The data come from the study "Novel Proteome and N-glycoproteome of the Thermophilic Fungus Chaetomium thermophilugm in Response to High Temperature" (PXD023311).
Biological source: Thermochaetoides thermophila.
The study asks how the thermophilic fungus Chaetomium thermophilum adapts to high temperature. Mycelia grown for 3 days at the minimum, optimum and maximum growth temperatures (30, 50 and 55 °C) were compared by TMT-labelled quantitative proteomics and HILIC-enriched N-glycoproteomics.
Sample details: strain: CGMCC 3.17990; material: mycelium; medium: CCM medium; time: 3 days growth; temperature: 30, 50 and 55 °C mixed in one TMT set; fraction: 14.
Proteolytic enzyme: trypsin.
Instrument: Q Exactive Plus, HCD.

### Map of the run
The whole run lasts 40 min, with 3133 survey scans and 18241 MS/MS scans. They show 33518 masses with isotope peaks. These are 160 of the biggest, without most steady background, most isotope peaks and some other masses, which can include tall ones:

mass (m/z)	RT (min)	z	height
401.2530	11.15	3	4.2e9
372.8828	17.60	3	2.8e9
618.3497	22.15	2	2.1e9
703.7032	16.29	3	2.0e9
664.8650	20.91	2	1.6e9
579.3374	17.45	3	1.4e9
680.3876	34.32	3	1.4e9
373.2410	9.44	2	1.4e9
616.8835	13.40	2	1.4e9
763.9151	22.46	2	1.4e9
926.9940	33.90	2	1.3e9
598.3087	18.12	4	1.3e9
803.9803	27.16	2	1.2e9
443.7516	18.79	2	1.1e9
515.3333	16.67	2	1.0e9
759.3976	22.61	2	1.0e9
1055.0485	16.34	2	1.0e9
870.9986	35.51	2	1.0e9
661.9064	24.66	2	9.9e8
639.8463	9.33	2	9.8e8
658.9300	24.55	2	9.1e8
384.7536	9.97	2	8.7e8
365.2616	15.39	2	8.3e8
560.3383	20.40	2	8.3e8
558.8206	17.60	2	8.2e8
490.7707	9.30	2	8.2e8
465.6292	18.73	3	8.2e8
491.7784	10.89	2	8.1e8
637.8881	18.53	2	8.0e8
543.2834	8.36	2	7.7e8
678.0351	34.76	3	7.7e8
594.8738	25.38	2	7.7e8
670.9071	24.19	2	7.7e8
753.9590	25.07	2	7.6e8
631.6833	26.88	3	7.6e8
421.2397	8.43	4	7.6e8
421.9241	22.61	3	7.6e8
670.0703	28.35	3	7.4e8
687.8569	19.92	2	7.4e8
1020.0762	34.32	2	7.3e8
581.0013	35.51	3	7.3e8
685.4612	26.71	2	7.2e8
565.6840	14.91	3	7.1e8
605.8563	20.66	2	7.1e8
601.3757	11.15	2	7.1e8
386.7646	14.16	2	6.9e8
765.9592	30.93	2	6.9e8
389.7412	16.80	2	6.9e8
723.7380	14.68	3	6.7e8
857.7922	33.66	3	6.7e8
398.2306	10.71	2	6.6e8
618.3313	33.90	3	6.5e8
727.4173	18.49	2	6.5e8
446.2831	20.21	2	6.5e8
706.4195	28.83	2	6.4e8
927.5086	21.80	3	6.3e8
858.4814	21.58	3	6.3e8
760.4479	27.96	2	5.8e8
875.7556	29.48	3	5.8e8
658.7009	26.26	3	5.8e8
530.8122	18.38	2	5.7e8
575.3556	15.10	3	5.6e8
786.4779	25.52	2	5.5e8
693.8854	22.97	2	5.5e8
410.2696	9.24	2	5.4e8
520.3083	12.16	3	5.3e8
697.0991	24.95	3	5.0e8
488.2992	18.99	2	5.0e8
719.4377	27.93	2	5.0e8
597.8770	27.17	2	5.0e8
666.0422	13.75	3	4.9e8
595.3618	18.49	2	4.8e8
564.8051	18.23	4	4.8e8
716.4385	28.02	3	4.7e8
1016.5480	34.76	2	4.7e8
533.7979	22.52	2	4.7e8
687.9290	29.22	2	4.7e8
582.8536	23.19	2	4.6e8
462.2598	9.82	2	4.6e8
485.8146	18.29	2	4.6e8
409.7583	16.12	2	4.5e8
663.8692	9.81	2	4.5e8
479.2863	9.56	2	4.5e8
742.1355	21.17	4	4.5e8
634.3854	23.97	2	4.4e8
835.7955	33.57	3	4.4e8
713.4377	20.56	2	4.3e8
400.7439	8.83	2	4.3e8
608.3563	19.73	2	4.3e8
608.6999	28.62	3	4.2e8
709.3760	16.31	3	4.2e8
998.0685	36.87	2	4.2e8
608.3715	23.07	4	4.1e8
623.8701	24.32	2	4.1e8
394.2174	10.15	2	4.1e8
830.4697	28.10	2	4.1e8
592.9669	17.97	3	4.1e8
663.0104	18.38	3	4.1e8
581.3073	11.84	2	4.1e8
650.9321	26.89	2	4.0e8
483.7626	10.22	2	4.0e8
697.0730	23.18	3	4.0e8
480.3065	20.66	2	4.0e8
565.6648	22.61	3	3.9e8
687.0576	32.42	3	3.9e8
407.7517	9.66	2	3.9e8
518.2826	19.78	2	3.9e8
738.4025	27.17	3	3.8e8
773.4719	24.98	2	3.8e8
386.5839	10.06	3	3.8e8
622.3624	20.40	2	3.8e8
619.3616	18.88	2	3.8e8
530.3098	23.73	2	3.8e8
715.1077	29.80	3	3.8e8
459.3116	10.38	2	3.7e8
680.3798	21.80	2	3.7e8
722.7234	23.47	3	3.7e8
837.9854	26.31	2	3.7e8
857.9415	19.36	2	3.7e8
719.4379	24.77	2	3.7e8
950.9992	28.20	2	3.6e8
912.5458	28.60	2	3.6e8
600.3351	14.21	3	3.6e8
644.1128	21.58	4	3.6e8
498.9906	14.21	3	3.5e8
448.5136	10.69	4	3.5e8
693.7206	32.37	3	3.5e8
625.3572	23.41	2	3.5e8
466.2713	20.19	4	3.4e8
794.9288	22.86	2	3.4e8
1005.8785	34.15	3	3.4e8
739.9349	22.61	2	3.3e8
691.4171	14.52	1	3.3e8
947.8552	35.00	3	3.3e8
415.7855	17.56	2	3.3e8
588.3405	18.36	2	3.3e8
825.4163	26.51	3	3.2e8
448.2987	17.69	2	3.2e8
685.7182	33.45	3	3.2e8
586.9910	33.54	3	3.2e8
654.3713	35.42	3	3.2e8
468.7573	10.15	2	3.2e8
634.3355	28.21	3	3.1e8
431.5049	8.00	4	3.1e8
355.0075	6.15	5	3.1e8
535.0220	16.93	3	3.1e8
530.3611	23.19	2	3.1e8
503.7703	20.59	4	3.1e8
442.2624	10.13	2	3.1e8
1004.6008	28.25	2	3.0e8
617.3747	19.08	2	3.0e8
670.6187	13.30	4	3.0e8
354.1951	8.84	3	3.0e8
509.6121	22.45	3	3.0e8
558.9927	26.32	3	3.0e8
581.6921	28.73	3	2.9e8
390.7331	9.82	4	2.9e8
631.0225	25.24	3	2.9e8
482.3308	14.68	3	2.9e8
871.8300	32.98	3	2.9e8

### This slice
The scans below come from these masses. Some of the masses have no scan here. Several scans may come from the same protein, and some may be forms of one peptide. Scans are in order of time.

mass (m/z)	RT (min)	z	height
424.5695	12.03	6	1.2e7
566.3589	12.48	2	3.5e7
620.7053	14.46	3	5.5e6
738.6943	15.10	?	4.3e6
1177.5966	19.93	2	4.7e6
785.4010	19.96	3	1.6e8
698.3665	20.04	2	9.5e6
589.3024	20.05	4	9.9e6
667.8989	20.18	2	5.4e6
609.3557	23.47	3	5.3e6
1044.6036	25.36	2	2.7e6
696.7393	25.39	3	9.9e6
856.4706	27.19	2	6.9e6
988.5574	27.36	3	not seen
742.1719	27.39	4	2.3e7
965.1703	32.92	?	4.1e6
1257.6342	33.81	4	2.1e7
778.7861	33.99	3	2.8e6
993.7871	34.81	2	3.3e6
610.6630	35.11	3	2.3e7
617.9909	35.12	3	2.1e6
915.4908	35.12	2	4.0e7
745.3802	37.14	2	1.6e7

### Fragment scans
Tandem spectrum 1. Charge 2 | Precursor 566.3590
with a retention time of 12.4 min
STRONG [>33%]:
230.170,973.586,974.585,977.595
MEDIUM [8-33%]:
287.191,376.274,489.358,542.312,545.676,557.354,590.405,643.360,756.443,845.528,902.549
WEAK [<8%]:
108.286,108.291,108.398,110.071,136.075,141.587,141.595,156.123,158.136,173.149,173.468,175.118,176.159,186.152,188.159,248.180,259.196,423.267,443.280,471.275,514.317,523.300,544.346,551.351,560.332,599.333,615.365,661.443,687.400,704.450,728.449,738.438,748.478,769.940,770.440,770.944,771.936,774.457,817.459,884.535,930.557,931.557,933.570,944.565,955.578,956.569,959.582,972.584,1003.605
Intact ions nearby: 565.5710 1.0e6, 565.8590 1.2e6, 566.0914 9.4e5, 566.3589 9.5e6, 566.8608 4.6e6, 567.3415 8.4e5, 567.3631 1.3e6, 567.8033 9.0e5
Top candidate: (tmt)-GPSATIK(tmt) (99%)
Protein: GMP synthase [glutamine-hydrolyzing] (CTHT_0036600, G0S7K1, Chaetomium thermophilum)
Annotation:
intact tag: 230.170
a1: 259.196
b1: 287.191
y1: 376.274
y6²⁺: 423.267
a3: 443.280
b3: 471.275
y2: 489.358
a4: 514.317
b4: 542.312
parent-H2O²⁺: 557.354
y3: 590.405
a5: 615.365
b5: 643.360
y4: 661.443
a6: 728.449
b6-H2O: 738.438
y5: 748.478
b6: 756.443
y6: 845.528

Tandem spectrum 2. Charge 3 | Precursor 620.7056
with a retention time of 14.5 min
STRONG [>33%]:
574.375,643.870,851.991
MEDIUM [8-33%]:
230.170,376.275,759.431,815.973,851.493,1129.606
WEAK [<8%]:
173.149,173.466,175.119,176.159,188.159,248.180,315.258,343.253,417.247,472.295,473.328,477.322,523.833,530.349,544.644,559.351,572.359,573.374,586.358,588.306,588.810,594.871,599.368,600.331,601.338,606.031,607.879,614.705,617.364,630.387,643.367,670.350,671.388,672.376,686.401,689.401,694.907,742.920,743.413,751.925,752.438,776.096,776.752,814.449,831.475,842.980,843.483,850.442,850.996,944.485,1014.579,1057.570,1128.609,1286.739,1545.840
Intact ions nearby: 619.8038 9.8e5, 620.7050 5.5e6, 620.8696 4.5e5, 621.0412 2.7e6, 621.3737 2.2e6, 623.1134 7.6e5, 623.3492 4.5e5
Top candidate: (tmt)-IEEAAAK(tmt)DPTK(tmt) (99%)
Protein: GMP synthase [glutamine-hydrolyzing] (CTHT_0036600, G0S7K1, Chaetomium thermophilum)
Annotation:
intact tag: 230.170
a1: 315.258
b1: 343.253
y1: 376.275
b2: 472.295
y2: 477.322
y5²⁺: 523.833
y6²⁺: 559.351
y3: 574.375
b7²⁺: 586.358
y7²⁺: 594.871
b3: 601.338
parent-H2O³⁺: 614.705
y8²⁺: 630.387
b8²⁺: 643.870
y4-H2O: 671.388
b4: 672.376
y9-NH3²⁺: 686.401
y4: 689.401
y9²⁺: 694.907
b10²⁺: 742.920
b5: 743.413
y10²⁺: 759.431
b6: 814.449
b8: 1286.739

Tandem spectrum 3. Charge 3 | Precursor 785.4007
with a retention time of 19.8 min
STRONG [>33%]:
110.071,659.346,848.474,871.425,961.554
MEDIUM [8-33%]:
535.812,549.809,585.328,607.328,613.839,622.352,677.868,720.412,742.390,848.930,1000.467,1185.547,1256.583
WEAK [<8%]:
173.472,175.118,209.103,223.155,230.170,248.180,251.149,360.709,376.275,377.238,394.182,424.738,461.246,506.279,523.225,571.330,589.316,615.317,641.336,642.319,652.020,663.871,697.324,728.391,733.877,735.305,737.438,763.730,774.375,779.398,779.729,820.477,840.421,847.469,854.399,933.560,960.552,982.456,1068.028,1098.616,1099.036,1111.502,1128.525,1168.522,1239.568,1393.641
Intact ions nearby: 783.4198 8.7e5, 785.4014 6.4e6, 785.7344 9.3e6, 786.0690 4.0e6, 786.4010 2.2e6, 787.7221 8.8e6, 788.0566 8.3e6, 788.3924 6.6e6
Top candidate: (tmt)-FETLQLHAGQEPDPTTNAR (99%)
Protein: O-acetylhomoserine aminocarboxypropyltransferase (CTHT_0008580, G0S034, Chaetomium thermophilum)
Annotation:
H immonium: 110.071
y1: 175.118
internal-HA: 209.103
internal-LH-CO: 223.155
intact tag: 230.170
internal-LH: 251.149
b1: 377.238
internal-HAGQ: 394.182
y4: 461.246
b2: 506.279
b7²⁺: 549.809
b8²⁺: 585.328
b3-H2O: 589.316
b3: 607.328
b9²⁺: 613.839
y6-H2O: 641.336
y6-NH3: 642.319
y6: 659.346
b10²⁺: 677.868
y13²⁺: 697.324
b4: 720.412
b11-NH3²⁺: 733.877
b11²⁺: 742.390
y7: 774.375
parent-H2O³⁺: 779.398
parent-NH3³⁺: 779.729
a5: 820.477
b5: 848.474
y8-NH3: 854.399
y8: 871.425
a6: 933.560
b6: 961.554
y9-H2O: 982.456
y9: 1000.467
b7: 1098.616
y10-NH3: 1111.502
y10: 1128.525
y11-NH3: 1168.522
y11: 1185.547
y12-NH3: 1239.568
y12: 1256.583
y13: 1393.641

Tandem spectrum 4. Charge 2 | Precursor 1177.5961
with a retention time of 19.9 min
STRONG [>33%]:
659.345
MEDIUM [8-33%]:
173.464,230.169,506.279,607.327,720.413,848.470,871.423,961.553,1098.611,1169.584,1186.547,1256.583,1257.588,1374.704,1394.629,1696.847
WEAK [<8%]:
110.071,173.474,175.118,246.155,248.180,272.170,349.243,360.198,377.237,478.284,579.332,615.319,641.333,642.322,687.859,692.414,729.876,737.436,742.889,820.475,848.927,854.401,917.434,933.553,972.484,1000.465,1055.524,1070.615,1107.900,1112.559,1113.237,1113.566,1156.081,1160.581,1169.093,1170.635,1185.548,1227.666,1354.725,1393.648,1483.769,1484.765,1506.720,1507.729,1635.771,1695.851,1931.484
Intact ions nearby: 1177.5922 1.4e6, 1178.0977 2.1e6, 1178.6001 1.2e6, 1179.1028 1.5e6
The same neutral mass as scan 3, at another charge and at about the same time. Shared peaks include that scan's b7, y1, y6, y8, y9, y11, y12 and y13.
Top candidate: (tmt)-FETLQLHAGQEPDPTTNAR (99%)
Protein: O-acetylhomoserine aminocarboxypropyltransferase (CTHT_0008580, G0S034, Chaetomium thermophilum)
Annotation:
H immonium: 110.071
y1: 175.118
intact tag: 230.169
y2: 246.155
a1: 349.243
y3: 360.198
b1: 377.237
a2: 478.284
b2: 506.279
a3: 579.332
b3: 607.327
y6-H2O: 641.333
y6-NH3: 642.322
y6: 659.345
a4: 692.414
b4: 720.413
a5: 820.475
b5: 848.470
y8-NH3: 854.401
y8: 871.423
a6: 933.553
b6: 961.553
y9: 1000.465
a7: 1070.615
b7: 1098.611
parent-NH3²⁺: 1169.093
y11: 1185.548
y12: 1256.583
y12 13C: 1257.588
b10: 1354.725
y13: 1393.648
b11: 1483.769
y14: 1506.720
b13: 1695.851
b13 13C: 1696.847

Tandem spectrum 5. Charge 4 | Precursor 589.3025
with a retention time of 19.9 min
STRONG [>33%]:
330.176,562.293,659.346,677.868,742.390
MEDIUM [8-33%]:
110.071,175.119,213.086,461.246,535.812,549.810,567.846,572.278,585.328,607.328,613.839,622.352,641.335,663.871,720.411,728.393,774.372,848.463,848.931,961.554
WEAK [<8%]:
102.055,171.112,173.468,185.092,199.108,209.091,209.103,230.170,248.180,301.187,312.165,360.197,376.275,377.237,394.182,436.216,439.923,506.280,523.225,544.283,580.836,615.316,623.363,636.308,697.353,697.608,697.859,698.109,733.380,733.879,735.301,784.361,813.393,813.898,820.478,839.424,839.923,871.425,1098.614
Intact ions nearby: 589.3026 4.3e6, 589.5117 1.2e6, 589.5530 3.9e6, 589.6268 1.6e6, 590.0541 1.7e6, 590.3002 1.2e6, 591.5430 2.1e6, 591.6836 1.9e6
Same neutral mass as scan 3, at another charge and at about the same time. Shared peaks include scan 3's b9²⁺, b10²⁺, b11²⁺, y1, y4, y6, y7 and y8.
Top candidate: (tmt)-FETLQLHAGQEPDPTTNAR (99%)
Protein: O-acetylhomoserine aminocarboxypropyltransferase (CTHT_0008580, G0S034, Chaetomium thermophilum)
Annotation:
E immonium: 102.055
H immonium: 110.071
internal-PT-CO: 171.112
y1: 175.119
internal-PD-CO: 185.092
internal-PT: 199.108
internal-HA: 209.103
internal-PD: 213.086
intact tag: 230.170
y6²⁺: 330.176
y3: 360.197
b1: 377.237
internal-HAGQ: 394.182
y8²⁺: 436.216
y4: 461.246
b2: 506.280
y5-H2O: 544.283
b7²⁺: 549.810
y5: 562.293
b8²⁺: 585.328
b3: 607.328
b9²⁺: 613.839
y6-H2O: 641.335
y6: 659.346
b10²⁺: 677.868
b4: 720.411
b11-H2O²⁺: 733.380
b11-NH3²⁺: 733.879
b11²⁺: 742.390
y7: 774.372
a5: 820.478
b13-H2O²⁺: 839.424
b13-NH3²⁺: 839.923
b5: 848.463
y8: 871.425
b6: 961.554
b7: 1098.614

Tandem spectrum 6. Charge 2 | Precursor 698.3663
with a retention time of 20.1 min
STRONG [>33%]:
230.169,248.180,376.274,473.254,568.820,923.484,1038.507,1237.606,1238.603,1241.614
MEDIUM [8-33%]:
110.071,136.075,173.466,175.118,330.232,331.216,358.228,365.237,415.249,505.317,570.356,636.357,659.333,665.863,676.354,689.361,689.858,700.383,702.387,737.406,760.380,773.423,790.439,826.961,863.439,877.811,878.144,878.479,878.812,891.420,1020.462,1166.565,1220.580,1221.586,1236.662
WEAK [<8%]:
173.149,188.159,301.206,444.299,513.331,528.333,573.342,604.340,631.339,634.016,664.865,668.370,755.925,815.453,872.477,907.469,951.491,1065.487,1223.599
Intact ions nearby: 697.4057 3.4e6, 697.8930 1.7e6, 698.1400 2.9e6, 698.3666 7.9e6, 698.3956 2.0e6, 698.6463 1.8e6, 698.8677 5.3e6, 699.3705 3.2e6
Top candidate: (tmt)-QDWTMEK(tmt) (99%)
Protein: GMP synthase [glutamine-hydrolyzing] (CTHT_0036600, G0S7K1, Chaetomium thermophilum)
Annotation:
intact tag: 230.169
a1: 330.232
b1: 358.228
y1: 376.274
b2: 473.254
y2: 505.317
a3: 631.339
y3: 636.357
b3: 659.333
parent-H2O²⁺: 689.361
parent-NH3²⁺: 689.858
y4: 737.406
b4: 760.380
b5: 891.420
y5: 923.484
b6: 1020.462
y6: 1038.507

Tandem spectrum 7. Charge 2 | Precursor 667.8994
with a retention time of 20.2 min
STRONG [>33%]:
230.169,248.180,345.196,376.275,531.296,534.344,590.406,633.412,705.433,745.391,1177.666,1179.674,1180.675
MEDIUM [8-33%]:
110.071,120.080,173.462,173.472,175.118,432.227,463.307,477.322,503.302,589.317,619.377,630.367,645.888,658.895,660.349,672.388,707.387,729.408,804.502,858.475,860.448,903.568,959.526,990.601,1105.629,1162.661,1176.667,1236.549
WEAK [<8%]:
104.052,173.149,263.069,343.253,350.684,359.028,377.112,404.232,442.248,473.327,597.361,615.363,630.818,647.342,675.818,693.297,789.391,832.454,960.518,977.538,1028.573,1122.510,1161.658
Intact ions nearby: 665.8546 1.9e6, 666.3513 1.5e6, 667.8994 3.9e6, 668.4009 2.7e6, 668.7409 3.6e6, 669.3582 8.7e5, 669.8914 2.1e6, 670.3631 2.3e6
Top candidate: (tmt)-DSVVDLTK(tmt) (99%)
Protein: tRNA (guanine(37)-N1)-methyltransferase (TRM5, G0SEU7, Chaetomium thermophilum)
Annotation:
intact tag: 230.169
b1: 345.196
y1: 376.275
a2: 404.232
b2: 432.227
y2: 477.322
a3: 503.302
b3: 531.296
y3: 590.406
b4: 630.367
parent-H2O²⁺: 658.895
y4: 705.433
b5: 745.391
y5: 804.502
b6: 858.475
y6: 903.568
b7: 959.526
y7: 990.601

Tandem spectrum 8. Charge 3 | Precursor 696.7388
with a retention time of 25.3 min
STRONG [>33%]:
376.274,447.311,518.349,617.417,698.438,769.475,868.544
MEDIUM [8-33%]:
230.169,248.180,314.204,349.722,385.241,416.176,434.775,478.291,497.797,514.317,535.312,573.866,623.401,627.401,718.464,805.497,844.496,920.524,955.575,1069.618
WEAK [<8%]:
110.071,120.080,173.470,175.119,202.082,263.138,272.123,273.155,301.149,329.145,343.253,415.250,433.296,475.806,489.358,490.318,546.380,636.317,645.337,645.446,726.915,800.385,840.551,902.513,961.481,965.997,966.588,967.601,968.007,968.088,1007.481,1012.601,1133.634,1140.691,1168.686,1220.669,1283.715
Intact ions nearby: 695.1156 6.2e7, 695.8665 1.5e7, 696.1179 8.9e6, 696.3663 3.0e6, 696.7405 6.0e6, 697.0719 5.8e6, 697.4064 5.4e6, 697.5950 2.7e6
Top candidate: (tmt)-GQVLAAVSGGVDSTVAAK(tmt) (99%)
Protein: GMP synthase [glutamine-hydrolyzing] (CTHT_0036600, G0S7K1, Chaetomium thermophilum)
Annotation:
internal-SGG: 202.082
intact tag: 230.169
internal-GVD: 272.123
internal-VSGG: 301.149
internal-GGVD: 329.145
y1: 376.274
b2: 415.250
y2: 447.311
b3: 514.317
y3: 518.349
y4: 617.417
b4: 627.401
b5: 698.438
y5: 718.464
b6: 769.475
y6: 805.497
a7: 840.551
b7: 868.544
y7-H2O: 902.513
y7: 920.524
b8: 955.575
b9: 1012.601
b10: 1069.618
y10: 1133.634
a11: 1140.691
b11: 1168.686
y11: 1220.669
b12: 1283.715

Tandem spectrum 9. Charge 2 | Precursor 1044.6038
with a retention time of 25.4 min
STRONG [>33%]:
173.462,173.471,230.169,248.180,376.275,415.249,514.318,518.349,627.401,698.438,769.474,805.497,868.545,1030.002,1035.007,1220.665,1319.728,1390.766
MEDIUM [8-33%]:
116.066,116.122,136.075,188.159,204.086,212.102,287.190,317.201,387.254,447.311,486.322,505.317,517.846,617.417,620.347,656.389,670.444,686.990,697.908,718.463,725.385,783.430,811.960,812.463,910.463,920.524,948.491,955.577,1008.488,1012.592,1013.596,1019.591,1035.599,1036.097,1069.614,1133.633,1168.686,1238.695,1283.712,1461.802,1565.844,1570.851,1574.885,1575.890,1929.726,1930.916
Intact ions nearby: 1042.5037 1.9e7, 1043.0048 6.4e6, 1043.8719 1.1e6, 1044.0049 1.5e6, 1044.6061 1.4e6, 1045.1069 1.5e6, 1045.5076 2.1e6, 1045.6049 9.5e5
The same neutral mass as scan 8, in a different charge state and at about the same time. The peaks in common include scan 8's y2, y3, y4, y5, y6, y7, y10 and y11.
Top candidate: (tmt)-GQVLAAVSGGVDSTVAAK(tmt) (99%)
Protein: GMP synthase [glutamine-hydrolyzing] (CTHT_0036600, G0S7K1, Chaetomium thermophilum)
Annotation:
intact tag: 230.169
b1: 287.190
y1: 376.275
a2: 387.254
b2: 415.249
y2: 447.311
a3: 486.322
b3: 514.318
y3: 518.349
y4: 617.417
b4: 627.401
a5: 670.444
b5: 698.438
y5: 718.463
b6: 769.474
y6: 805.497
b7: 868.545
y7: 920.524
b8: 955.577
b9: 1012.592
b9 13C: 1013.596
y8: 1019.591
parent-H2O²⁺: 1035.599
parent-NH3²⁺: 1036.097
b10: 1069.614
y10: 1133.633
b11: 1168.686
y11: 1220.665
b12: 1283.712
y12: 1319.728
y13: 1390.766
y14: 1461.802
b15: 1570.851
y15: 1574.885
y15 13C: 1575.890

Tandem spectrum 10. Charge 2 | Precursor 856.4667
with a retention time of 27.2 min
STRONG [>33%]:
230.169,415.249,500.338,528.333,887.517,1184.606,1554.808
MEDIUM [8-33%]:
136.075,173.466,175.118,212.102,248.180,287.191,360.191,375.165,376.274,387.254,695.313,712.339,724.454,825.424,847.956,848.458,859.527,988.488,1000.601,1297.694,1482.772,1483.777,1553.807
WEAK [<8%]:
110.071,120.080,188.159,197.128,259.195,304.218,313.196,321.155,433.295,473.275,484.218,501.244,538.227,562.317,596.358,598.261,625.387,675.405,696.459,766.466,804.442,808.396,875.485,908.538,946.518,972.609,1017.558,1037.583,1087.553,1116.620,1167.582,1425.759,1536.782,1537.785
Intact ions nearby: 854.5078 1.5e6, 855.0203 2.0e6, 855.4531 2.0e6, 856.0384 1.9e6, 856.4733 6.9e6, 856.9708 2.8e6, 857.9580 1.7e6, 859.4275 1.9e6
Top candidate: (tmt)-GQLPVYIPNYYR (99%)
Protein: Uncharacterized protein (CTHT_0019630, G0S347, Chaetomium thermophilum)
Annotation:
Y immonium: 136.075
y1: 175.118
internal-PV: 197.128
internal-PN: 212.102
intact tag: 230.169
a1: 259.195
b1: 287.191
y2-NH3: 321.155
internal-PVY: 360.191
internal-PNY: 375.165
a2: 387.254
b2: 415.249
internal-LPVY: 473.275
y3-NH3: 484.218
a3: 500.338
y3: 501.244
b3: 528.333
internal-PNYY: 538.227
y4-NH3: 598.261
b4: 625.387
y5-NH3: 695.313
a5: 696.459
y5: 712.339
b5: 724.454
y6-NH3: 808.396
y6: 825.424
parent-NH3²⁺: 847.956
parent-NH3²⁺ 13C: 848.458
a6: 859.527
b6: 887.517
a7: 972.609
y7: 988.488
b7: 1000.601
y8: 1087.553
y9-NH3: 1167.582
y9: 1184.606
y10: 1297.694
y11: 1425.759

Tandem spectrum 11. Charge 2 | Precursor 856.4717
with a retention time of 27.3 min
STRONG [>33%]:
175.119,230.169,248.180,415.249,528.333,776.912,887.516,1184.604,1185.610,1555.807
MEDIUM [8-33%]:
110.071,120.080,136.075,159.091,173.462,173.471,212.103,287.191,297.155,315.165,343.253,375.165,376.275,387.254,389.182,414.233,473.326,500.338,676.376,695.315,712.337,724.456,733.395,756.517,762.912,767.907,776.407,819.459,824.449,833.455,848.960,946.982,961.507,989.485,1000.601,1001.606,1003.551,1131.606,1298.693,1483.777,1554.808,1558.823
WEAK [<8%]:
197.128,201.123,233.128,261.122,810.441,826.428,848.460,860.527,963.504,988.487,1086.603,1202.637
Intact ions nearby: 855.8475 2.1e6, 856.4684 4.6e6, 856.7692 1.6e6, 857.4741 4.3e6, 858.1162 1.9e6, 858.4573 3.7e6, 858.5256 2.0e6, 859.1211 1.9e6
The same precursor as scan 10 and at about the same time. The peaks in common include scan 10's b3, b5, b6, b7, y1, y5, y7 and y9.
Top candidate: (tmt)-GQLPVYIPNYYR (99%)
Protein: Uncharacterized protein (CTHT_0019630, G0S347, Chaetomium thermophilum)
Annotation:
Y immonium: 136.075
y1: 175.119
intact tag: 230.169
b1: 287.191
internal-PNY: 375.165
a2: 387.254
b2: 415.249
a3: 500.338
b3: 528.333
y5-NH3: 695.315
y5: 712.337
b5: 724.456
b6: 887.516
y7: 988.487
b7: 1000.601
y9: 1184.604

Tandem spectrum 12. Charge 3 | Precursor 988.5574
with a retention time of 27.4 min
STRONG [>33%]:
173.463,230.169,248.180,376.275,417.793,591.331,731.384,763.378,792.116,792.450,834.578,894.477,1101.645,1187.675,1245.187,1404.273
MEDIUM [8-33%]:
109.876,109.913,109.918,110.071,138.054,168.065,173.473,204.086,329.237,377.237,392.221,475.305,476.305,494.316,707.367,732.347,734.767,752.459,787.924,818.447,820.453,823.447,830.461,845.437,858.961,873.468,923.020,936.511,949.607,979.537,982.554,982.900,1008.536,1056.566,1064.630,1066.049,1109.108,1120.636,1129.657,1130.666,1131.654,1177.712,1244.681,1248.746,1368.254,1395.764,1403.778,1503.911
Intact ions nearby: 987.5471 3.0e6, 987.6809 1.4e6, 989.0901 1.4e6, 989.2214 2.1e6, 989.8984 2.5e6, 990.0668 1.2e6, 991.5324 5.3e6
Top candidate: (tmt)-FVNGDK(tmt)PEDIAAAIDDK(tmt)TK(tmt) (90%)
Protein: O-acetylhomoserine aminocarboxypropyltransferase (CTHT_0008580, G0S034, Chaetomium thermophilum)
Annotation:
intact tag: 230.169
y1: 376.275
b1: 377.237
y3²⁺: 417.793
y4²⁺: 475.305
b2: 476.305
y10²⁺: 752.459
y16³⁺: 792.116
y16³⁺ 13C: 792.450
y3: 834.578
y13²⁺: 923.020
y4: 949.607
parent-H2O³⁺: 982.554
y5: 1064.630
y14²⁺: 1101.645
y6: 1177.712
y16²⁺: 1187.675
y17²⁺: 1244.681
y7: 1248.746
y10: 1503.911

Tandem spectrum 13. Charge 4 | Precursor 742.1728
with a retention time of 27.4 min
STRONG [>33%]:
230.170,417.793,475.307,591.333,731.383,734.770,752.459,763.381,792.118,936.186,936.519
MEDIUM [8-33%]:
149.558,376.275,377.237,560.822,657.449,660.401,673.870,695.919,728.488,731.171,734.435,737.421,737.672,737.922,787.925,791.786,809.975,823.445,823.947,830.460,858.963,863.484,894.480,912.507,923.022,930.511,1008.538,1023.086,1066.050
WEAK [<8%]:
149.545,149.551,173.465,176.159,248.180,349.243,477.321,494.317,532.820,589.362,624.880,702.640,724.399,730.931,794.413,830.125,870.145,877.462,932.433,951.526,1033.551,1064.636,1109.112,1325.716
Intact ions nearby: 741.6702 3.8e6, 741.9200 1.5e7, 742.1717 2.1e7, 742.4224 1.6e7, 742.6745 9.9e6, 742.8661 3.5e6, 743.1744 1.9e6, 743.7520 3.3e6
Top candidate: (tmt)-FVN(deam)GDK(tmt)PEDIAAAIDDK(tmt)TK(tmt) selected as M+1 (90%)
Protein: O-acetylhomoserine aminocarboxypropyltransferase (CTHT_0008580, G0S034, Chaetomium thermophilum)
Annotation:
intact tag: 230.170
a1: 349.243
y1: 376.275
b1: 377.237
y3²⁺: 417.793
y4²⁺: 475.307
y2: 477.321
y5²⁺: 532.820
b6²⁺: 560.822
y6²⁺: 589.362
b3: 591.333
y7²⁺: 624.880
y8²⁺: 660.401
b8²⁺: 673.870
y9²⁺: 695.919
b9²⁺: 731.383
y14³⁺: 734.770
parent-H2O⁴⁺: 737.421
parent-NH3⁴⁺: 737.672
parent-NH3⁴⁺ 13C: 737.922
y10²⁺: 752.459
b5: 763.381
b10²⁺: 787.925
y16³⁺: 792.118
y11²⁺: 809.975
b11²⁺: 823.445
b11²⁺ 13C: 823.947
b17³⁺: 830.125
y17³⁺: 830.460
b12²⁺: 858.963
y18³⁺: 863.484
b13²⁺: 894.480
y13²⁺: 923.022
b15²⁺: 1008.538
y5: 1064.636
b16²⁺: 1066.050

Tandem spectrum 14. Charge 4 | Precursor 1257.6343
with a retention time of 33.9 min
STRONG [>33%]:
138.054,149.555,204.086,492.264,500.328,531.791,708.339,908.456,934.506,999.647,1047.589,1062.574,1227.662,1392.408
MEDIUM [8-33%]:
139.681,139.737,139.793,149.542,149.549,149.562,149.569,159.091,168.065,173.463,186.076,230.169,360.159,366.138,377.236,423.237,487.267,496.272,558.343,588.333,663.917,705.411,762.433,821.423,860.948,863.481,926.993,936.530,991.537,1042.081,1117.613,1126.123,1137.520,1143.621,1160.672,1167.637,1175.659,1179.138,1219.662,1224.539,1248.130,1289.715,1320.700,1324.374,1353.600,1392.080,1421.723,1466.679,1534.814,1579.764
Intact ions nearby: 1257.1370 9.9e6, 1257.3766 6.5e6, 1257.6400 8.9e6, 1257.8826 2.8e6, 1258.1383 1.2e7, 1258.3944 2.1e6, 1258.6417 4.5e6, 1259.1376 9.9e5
Top candidate: (tmt)-QTVFGTQAIMDLWPAPN(HexNAc2Hex4)TTVEDVIDIRPVASK(tmt) selected as M+2 (90%)
Protein: Tyrosinase copper-binding domain-containing protein (CTHT_0018720, G0S2W4, Chaetomium thermophilum)
Annotation:
ox HexNAc fragment: 138.054
W immonium: 159.091
ox HexNAc-2H2O: 168.065
ox HexNAc-H2O: 186.076
ox HexNAc: 204.086
intact tag: 230.169
internal-IMD: 360.159
ox HexHexNAc: 366.138
y7²⁺: 500.328
b3: 558.343
y10²⁺: 663.917
b4: 705.411
b5: 762.433
b6: 863.481
y15²⁺: 936.530
b7: 991.537
y7: 999.647
y17²⁺: 1042.081
b8: 1062.574
y19-NH3²⁺: 1117.613
y19²⁺: 1126.123
b9: 1175.659
Y0³⁺: 1324.374
Y1³⁺: 1392.080
Y1³⁺ 13C: 1392.408
b11: 1421.723
b12: 1534.814

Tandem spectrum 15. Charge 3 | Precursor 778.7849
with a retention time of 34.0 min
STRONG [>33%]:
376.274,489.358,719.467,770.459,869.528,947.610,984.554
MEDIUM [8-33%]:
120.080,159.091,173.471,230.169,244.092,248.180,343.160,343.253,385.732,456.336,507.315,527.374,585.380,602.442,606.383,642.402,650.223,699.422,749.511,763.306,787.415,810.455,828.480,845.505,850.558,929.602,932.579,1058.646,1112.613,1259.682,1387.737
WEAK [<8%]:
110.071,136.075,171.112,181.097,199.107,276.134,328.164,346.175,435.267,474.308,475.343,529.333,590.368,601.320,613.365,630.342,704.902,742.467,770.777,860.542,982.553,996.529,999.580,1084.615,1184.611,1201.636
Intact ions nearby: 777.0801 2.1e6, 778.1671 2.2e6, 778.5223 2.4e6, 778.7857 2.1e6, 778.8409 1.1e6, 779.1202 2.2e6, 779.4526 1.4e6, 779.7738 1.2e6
Top candidate: (tmt)-LLADGAVDQFQPTFILK(tmt) (99%)
Protein: U3 small nucleolar RNA-associated protein 22 (CTHT_0016900, G0S2E0, Chaetomium thermophilum)
Annotation:
F immonium: 120.080
internal-AV: 171.112
internal-PT-H2O: 181.097
internal-PT: 199.107
intact tag: 230.169
internal-DQ: 244.092
internal-QF: 276.134
internal-PTF-H2O: 328.164
internal-VDQ: 343.160
b1: 343.253
internal-PTF: 346.175
y1: 376.274
b2: 456.336
y6²⁺: 474.308
y2: 489.358
b3: 527.374
y7-H2O²⁺: 529.333
y3: 602.442
b4: 642.402
b5: 699.422
a6: 742.467
y4: 749.511
b6: 770.459
y5: 850.558
b7: 869.528
y6-H2O: 929.602
y6: 947.610
b8: 984.554
y7-NH3: 1058.646
a9: 1084.615
b9: 1112.613
b10: 1259.682
b11: 1387.737

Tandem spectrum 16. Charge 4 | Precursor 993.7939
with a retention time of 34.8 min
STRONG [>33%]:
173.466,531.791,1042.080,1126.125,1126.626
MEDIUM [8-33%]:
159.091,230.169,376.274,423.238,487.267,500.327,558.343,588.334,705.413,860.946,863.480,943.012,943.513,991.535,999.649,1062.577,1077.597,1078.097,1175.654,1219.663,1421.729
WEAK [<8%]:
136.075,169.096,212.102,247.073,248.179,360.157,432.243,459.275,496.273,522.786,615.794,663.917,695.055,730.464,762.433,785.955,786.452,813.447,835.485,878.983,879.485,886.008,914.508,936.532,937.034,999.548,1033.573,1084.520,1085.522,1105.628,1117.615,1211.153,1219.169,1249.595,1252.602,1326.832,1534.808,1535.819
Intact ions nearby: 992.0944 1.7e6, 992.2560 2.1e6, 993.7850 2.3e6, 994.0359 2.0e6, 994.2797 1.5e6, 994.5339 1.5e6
Top candidate: (tmt)-QTVFGTQAIMDLWPAPNTTVEDVIDIRPVASK(tmt) selected as M+1 (90%)
Protein: Tyrosinase copper-binding domain-containing protein (CTHT_0018720, G0S2W4, Chaetomium thermophilum)
Annotation:
W immonium: 159.091
internal-PA: 169.096
internal-PN: 212.102
intact tag: 230.169
internal-MD: 247.073
internal-IMD: 360.157
y1: 376.274
b2: 459.275
y7²⁺: 500.327
b3: 558.343
y10²⁺: 663.917
y17³⁺: 695.055
b4: 705.413
y5: 730.464
b5: 762.433
y12²⁺: 785.955
y12²⁺ 13C: 786.452
y13²⁺: 835.485
b6: 863.480
y14²⁺: 886.008
y15²⁺: 936.532
y15²⁺ 13C: 937.034
b7: 991.535
y7: 999.649
y17-NH3²⁺: 1033.573
y17²⁺: 1042.080
b8: 1062.577
y18²⁺: 1077.597
y18²⁺ 13C: 1078.097
y19-NH3²⁺: 1117.615
y19²⁺: 1126.125
y19²⁺ 13C: 1126.626
b9: 1175.654
y20²⁺: 1219.169
y20²⁺ 13C: 1219.663
y10: 1326.832
b11: 1421.729
b12: 1534.808
b12 13C: 1535.819

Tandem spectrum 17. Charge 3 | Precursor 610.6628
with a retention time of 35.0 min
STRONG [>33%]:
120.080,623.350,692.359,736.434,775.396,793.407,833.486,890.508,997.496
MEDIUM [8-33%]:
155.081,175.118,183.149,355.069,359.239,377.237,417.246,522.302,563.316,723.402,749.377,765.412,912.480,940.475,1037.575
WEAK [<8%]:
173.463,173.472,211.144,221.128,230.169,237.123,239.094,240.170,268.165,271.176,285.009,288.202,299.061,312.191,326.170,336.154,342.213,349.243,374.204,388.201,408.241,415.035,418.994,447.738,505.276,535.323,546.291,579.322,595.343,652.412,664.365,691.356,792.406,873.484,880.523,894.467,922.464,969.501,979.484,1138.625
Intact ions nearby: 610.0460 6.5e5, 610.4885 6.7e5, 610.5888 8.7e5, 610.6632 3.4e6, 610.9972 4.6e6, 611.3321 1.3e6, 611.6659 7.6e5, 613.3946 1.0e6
Top candidate: (tmt)-FWETFGPITYAIR (99%)
Protein: O-acetylhomoserine aminocarboxypropyltransferase (CTHT_0008580, G0S034, Chaetomium thermophilum)
Annotation:
F immonium: 120.080
internal-GP: 155.081
y1: 175.118
internal-PI-CO: 183.149
internal-PI: 211.144
intact tag: 230.169
internal-GPI: 268.165
y2-NH3: 271.176
y2: 288.202
internal-PIT: 312.191
internal-TYA: 336.154
y3-NH3: 342.213
a1: 349.243
y3: 359.239
b1: 377.237
y7-H2O²⁺: 408.241
y7²⁺: 417.246
y4-NH3: 505.276
y4: 522.302
a2: 535.323
internal-PITYA: 546.291
b2: 563.316
y5: 623.350
a3: 664.365
b3: 692.359
y6: 736.434
a4: 765.412
b4-H2O: 775.396
b4: 793.407
y7: 833.486
y8-NH3: 873.484
y8: 890.508
a5: 912.480
b5-H2O: 922.464
b5: 940.475
a6: 969.501
b6-H2O: 979.484
b6: 997.496
y9: 1037.575
y10: 1138.625

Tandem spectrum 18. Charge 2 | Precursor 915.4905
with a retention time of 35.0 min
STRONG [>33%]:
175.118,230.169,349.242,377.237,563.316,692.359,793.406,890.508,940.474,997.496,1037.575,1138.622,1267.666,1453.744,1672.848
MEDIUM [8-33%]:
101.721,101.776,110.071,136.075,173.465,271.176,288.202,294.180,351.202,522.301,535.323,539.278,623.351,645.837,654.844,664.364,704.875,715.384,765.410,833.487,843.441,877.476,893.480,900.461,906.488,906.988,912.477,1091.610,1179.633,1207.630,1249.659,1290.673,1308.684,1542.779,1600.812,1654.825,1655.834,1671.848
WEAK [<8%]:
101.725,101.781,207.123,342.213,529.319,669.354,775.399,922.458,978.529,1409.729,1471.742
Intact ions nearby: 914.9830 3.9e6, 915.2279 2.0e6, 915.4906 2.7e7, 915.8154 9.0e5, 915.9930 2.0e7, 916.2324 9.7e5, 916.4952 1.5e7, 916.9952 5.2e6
The same neutral mass as scan 17, in a different charge state and at about the same time. Recurring here: scan 17's y1, y2, y4, y5, y7, y8, y9 and y10.
Top candidate: (tmt)-FWETFGPITYAIR (99%)
Protein: O-acetylhomoserine aminocarboxypropyltransferase (CTHT_0008580, G0S034, Chaetomium thermophilum)
Annotation:
Y immonium: 136.075
y1: 175.118
intact tag: 230.169
y2-NH3: 271.176
y2: 288.202
y3-NH3: 342.213
a1: 349.242
b1: 377.237
y4: 522.301
a2: 535.323
b2: 563.316
y5: 623.351
a3: 664.364
b3: 692.359
a4: 765.410
b4-H2O: 775.399
b4: 793.406
y7: 833.487
y8: 890.508
parent-H2O²⁺: 906.488
parent-H2O²⁺ 13C: 906.988
a5: 912.477
b5-H2O: 922.458
b5: 940.474
b6: 997.496
y9: 1037.575
y10: 1138.622
a8: 1179.633
b8: 1207.630
y11-H2O: 1249.659
y11: 1267.666
b9-H2O: 1290.673
b9: 1308.684
y12: 1453.744
b10: 1471.742
b11: 1542.779

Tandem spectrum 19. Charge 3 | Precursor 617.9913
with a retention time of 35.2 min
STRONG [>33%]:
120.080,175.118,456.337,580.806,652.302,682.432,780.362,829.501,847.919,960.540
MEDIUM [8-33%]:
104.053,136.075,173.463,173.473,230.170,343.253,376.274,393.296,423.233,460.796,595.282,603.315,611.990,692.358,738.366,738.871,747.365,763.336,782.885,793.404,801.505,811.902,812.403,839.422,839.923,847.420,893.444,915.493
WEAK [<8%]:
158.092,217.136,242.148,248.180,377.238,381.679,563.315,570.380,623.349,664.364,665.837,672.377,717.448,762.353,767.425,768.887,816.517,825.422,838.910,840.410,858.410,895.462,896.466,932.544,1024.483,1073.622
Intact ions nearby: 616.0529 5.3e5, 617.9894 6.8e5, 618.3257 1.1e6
Top candidate: no confident match

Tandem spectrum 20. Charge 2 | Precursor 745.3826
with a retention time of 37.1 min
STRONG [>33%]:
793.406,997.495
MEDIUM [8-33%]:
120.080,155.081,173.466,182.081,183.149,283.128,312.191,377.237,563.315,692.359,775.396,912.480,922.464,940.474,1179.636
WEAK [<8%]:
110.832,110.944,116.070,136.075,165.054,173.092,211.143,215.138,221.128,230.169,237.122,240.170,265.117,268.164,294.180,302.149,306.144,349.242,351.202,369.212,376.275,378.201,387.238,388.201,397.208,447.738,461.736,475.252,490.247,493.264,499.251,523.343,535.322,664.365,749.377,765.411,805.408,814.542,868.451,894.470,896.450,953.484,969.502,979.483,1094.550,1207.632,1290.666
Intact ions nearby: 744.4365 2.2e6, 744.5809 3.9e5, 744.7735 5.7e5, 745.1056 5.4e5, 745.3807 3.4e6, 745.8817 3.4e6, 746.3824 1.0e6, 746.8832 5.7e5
Relative to scan 18, the neutral mass is about 340.22 Da lighter. Shared peaks include scan 18's b1, b2, b3, b4, b5, b6 and b8. Moved by the same mass: scan 18's y4 to 182.081 (y1 here), y5 to 283.128 (y2 here), y7 to 493.264 (y4 here).
Top candidate: (tmt)-FWETFGPITY (99%)
Protein: O-acetylhomoserine aminocarboxypropyltransferase (CTHT_0008580, G0S034, Chaetomium thermophilum)
Annotation:
F immonium: 120.080
Y immonium: 136.075
internal-GP: 155.081
y1: 182.081
internal-PI-CO: 183.149
internal-PI: 211.143
internal-IT: 215.138
intact tag: 230.169
y2-H2O: 265.117
internal-GPI: 268.164
y2: 283.128
internal-PIT-H2O: 294.180
internal-FGP: 302.149
internal-TFG: 306.144
internal-PIT: 312.191
a1: 349.242
internal-GPIT: 369.212
b1: 377.237
y3-H2O: 378.201
y4-H2O: 475.252
y4: 493.264
a2: 535.322
b2: 563.315
a3: 664.365
b3: 692.359
a4: 765.411
b4-H2O: 775.396
b4: 793.406
a5: 912.480
b5-H2O: 922.464
b5: 940.474
a6: 969.502
b6-H2O: 979.483
b6: 997.495
b7: 1094.550
a8: 1179.636
b8: 1207.632
b9-H2O: 1290.666

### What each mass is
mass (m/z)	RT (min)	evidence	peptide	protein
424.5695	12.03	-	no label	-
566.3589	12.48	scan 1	(tmt)-GPSATIK(tmt)	GMP synthase [glutamine-hydrolyzing] (G0S7K1)
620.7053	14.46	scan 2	(tmt)-IEEAAAK(tmt)DPTK(tmt)	GMP synthase [glutamine-hydrolyzing] (G0S7K1)
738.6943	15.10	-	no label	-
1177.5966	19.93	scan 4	(tmt)-FETLQLHAGQEPDPTTNAR	O-acetylhomoserine aminocarboxypropyltransferase (G0S034)
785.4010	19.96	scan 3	(tmt)-FETLQLHAGQEPDPTTNAR	O-acetylhomoserine aminocarboxypropyltransferase (G0S034)
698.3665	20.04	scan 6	(tmt)-QDWTMEK(tmt)	GMP synthase [glutamine-hydrolyzing] (G0S7K1)
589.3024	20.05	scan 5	(tmt)-FETLQLHAGQEPDPTTNAR	O-acetylhomoserine aminocarboxypropyltransferase (G0S034)
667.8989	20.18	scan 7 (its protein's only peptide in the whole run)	(tmt)-DSVVDLTK(tmt)	TRM5 (rests on one peptide)
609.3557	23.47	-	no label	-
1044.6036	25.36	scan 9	(tmt)-GQVLAAVSGGVDSTVAAK(tmt)	GMP synthase [glutamine-hydrolyzing] (G0S7K1)
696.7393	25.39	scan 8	(tmt)-GQVLAAVSGGVDSTVAAK(tmt)	GMP synthase [glutamine-hydrolyzing] (G0S7K1)
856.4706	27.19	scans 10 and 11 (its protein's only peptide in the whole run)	(tmt)-GQLPVYIPNYYR	Uncharacterized protein (G0S347) (rests on one peptide)
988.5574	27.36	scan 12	(tmt)-FVNGDK(tmt)PEDIAAAIDDK(tmt)TK(tmt)	O-acetylhomoserine aminocarboxypropyltransferase (G0S034)
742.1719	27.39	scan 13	(tmt)-FVN(deam)GDK(tmt)PEDIAAAIDDK(tmt)TK(tmt) selected as M+1	O-acetylhomoserine aminocarboxypropyltransferase (G0S034)
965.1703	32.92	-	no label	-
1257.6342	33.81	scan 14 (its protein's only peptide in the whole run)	(tmt)-QTVFGTQAIMDLWPAPN(HexNAc2Hex4)TTVEDVIDIRPVASK(tmt) selected as M+2	Tyrosinase copper-binding domain-containing protein (G0S2W4) (rests on one peptide)
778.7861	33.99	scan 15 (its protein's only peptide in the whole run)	(tmt)-LLADGAVDQFQPTFILK(tmt)	U3 small nucleolar RNA-associated protein 22 (G0S2E0) (rests on one peptide)
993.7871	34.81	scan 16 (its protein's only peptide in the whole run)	(tmt)-QTVFGTQAIMDLWPAPNTTVEDVIDIRPVASK(tmt) selected as M+1	Tyrosinase copper-binding domain-containing protein (G0S2W4) (rests on one peptide)
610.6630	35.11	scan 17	(tmt)-FWETFGPITYAIR	O-acetylhomoserine aminocarboxypropyltransferase (G0S034)
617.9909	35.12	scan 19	no label	-
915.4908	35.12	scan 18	(tmt)-FWETFGPITYAIR	O-acetylhomoserine aminocarboxypropyltransferase (G0S034)
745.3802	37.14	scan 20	(tmt)-FWETFGPITY	O-acetylhomoserine aminocarboxypropyltransferase (G0S034)

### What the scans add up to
- Scans 1, 2, 6, 8 and 9: 4 peptides of GMP synthase [glutamine-hydrolyzing] (CTHT_0036600, G0S7K1, Chaetomium thermophilum). These scans cover residues 203-209, 226-243, 324-334 and 359-365 of its 538 residues.
- Scans 3, 4, 5, 12, 13, 17, 18 and 20: 4 peptides of O-acetylhomoserine aminocarboxypropyltransferase (CTHT_0008580, G0S034, Chaetomium thermophilum). These scans cover residues 8-26, 132-150 and 253-265 of its 439 residues.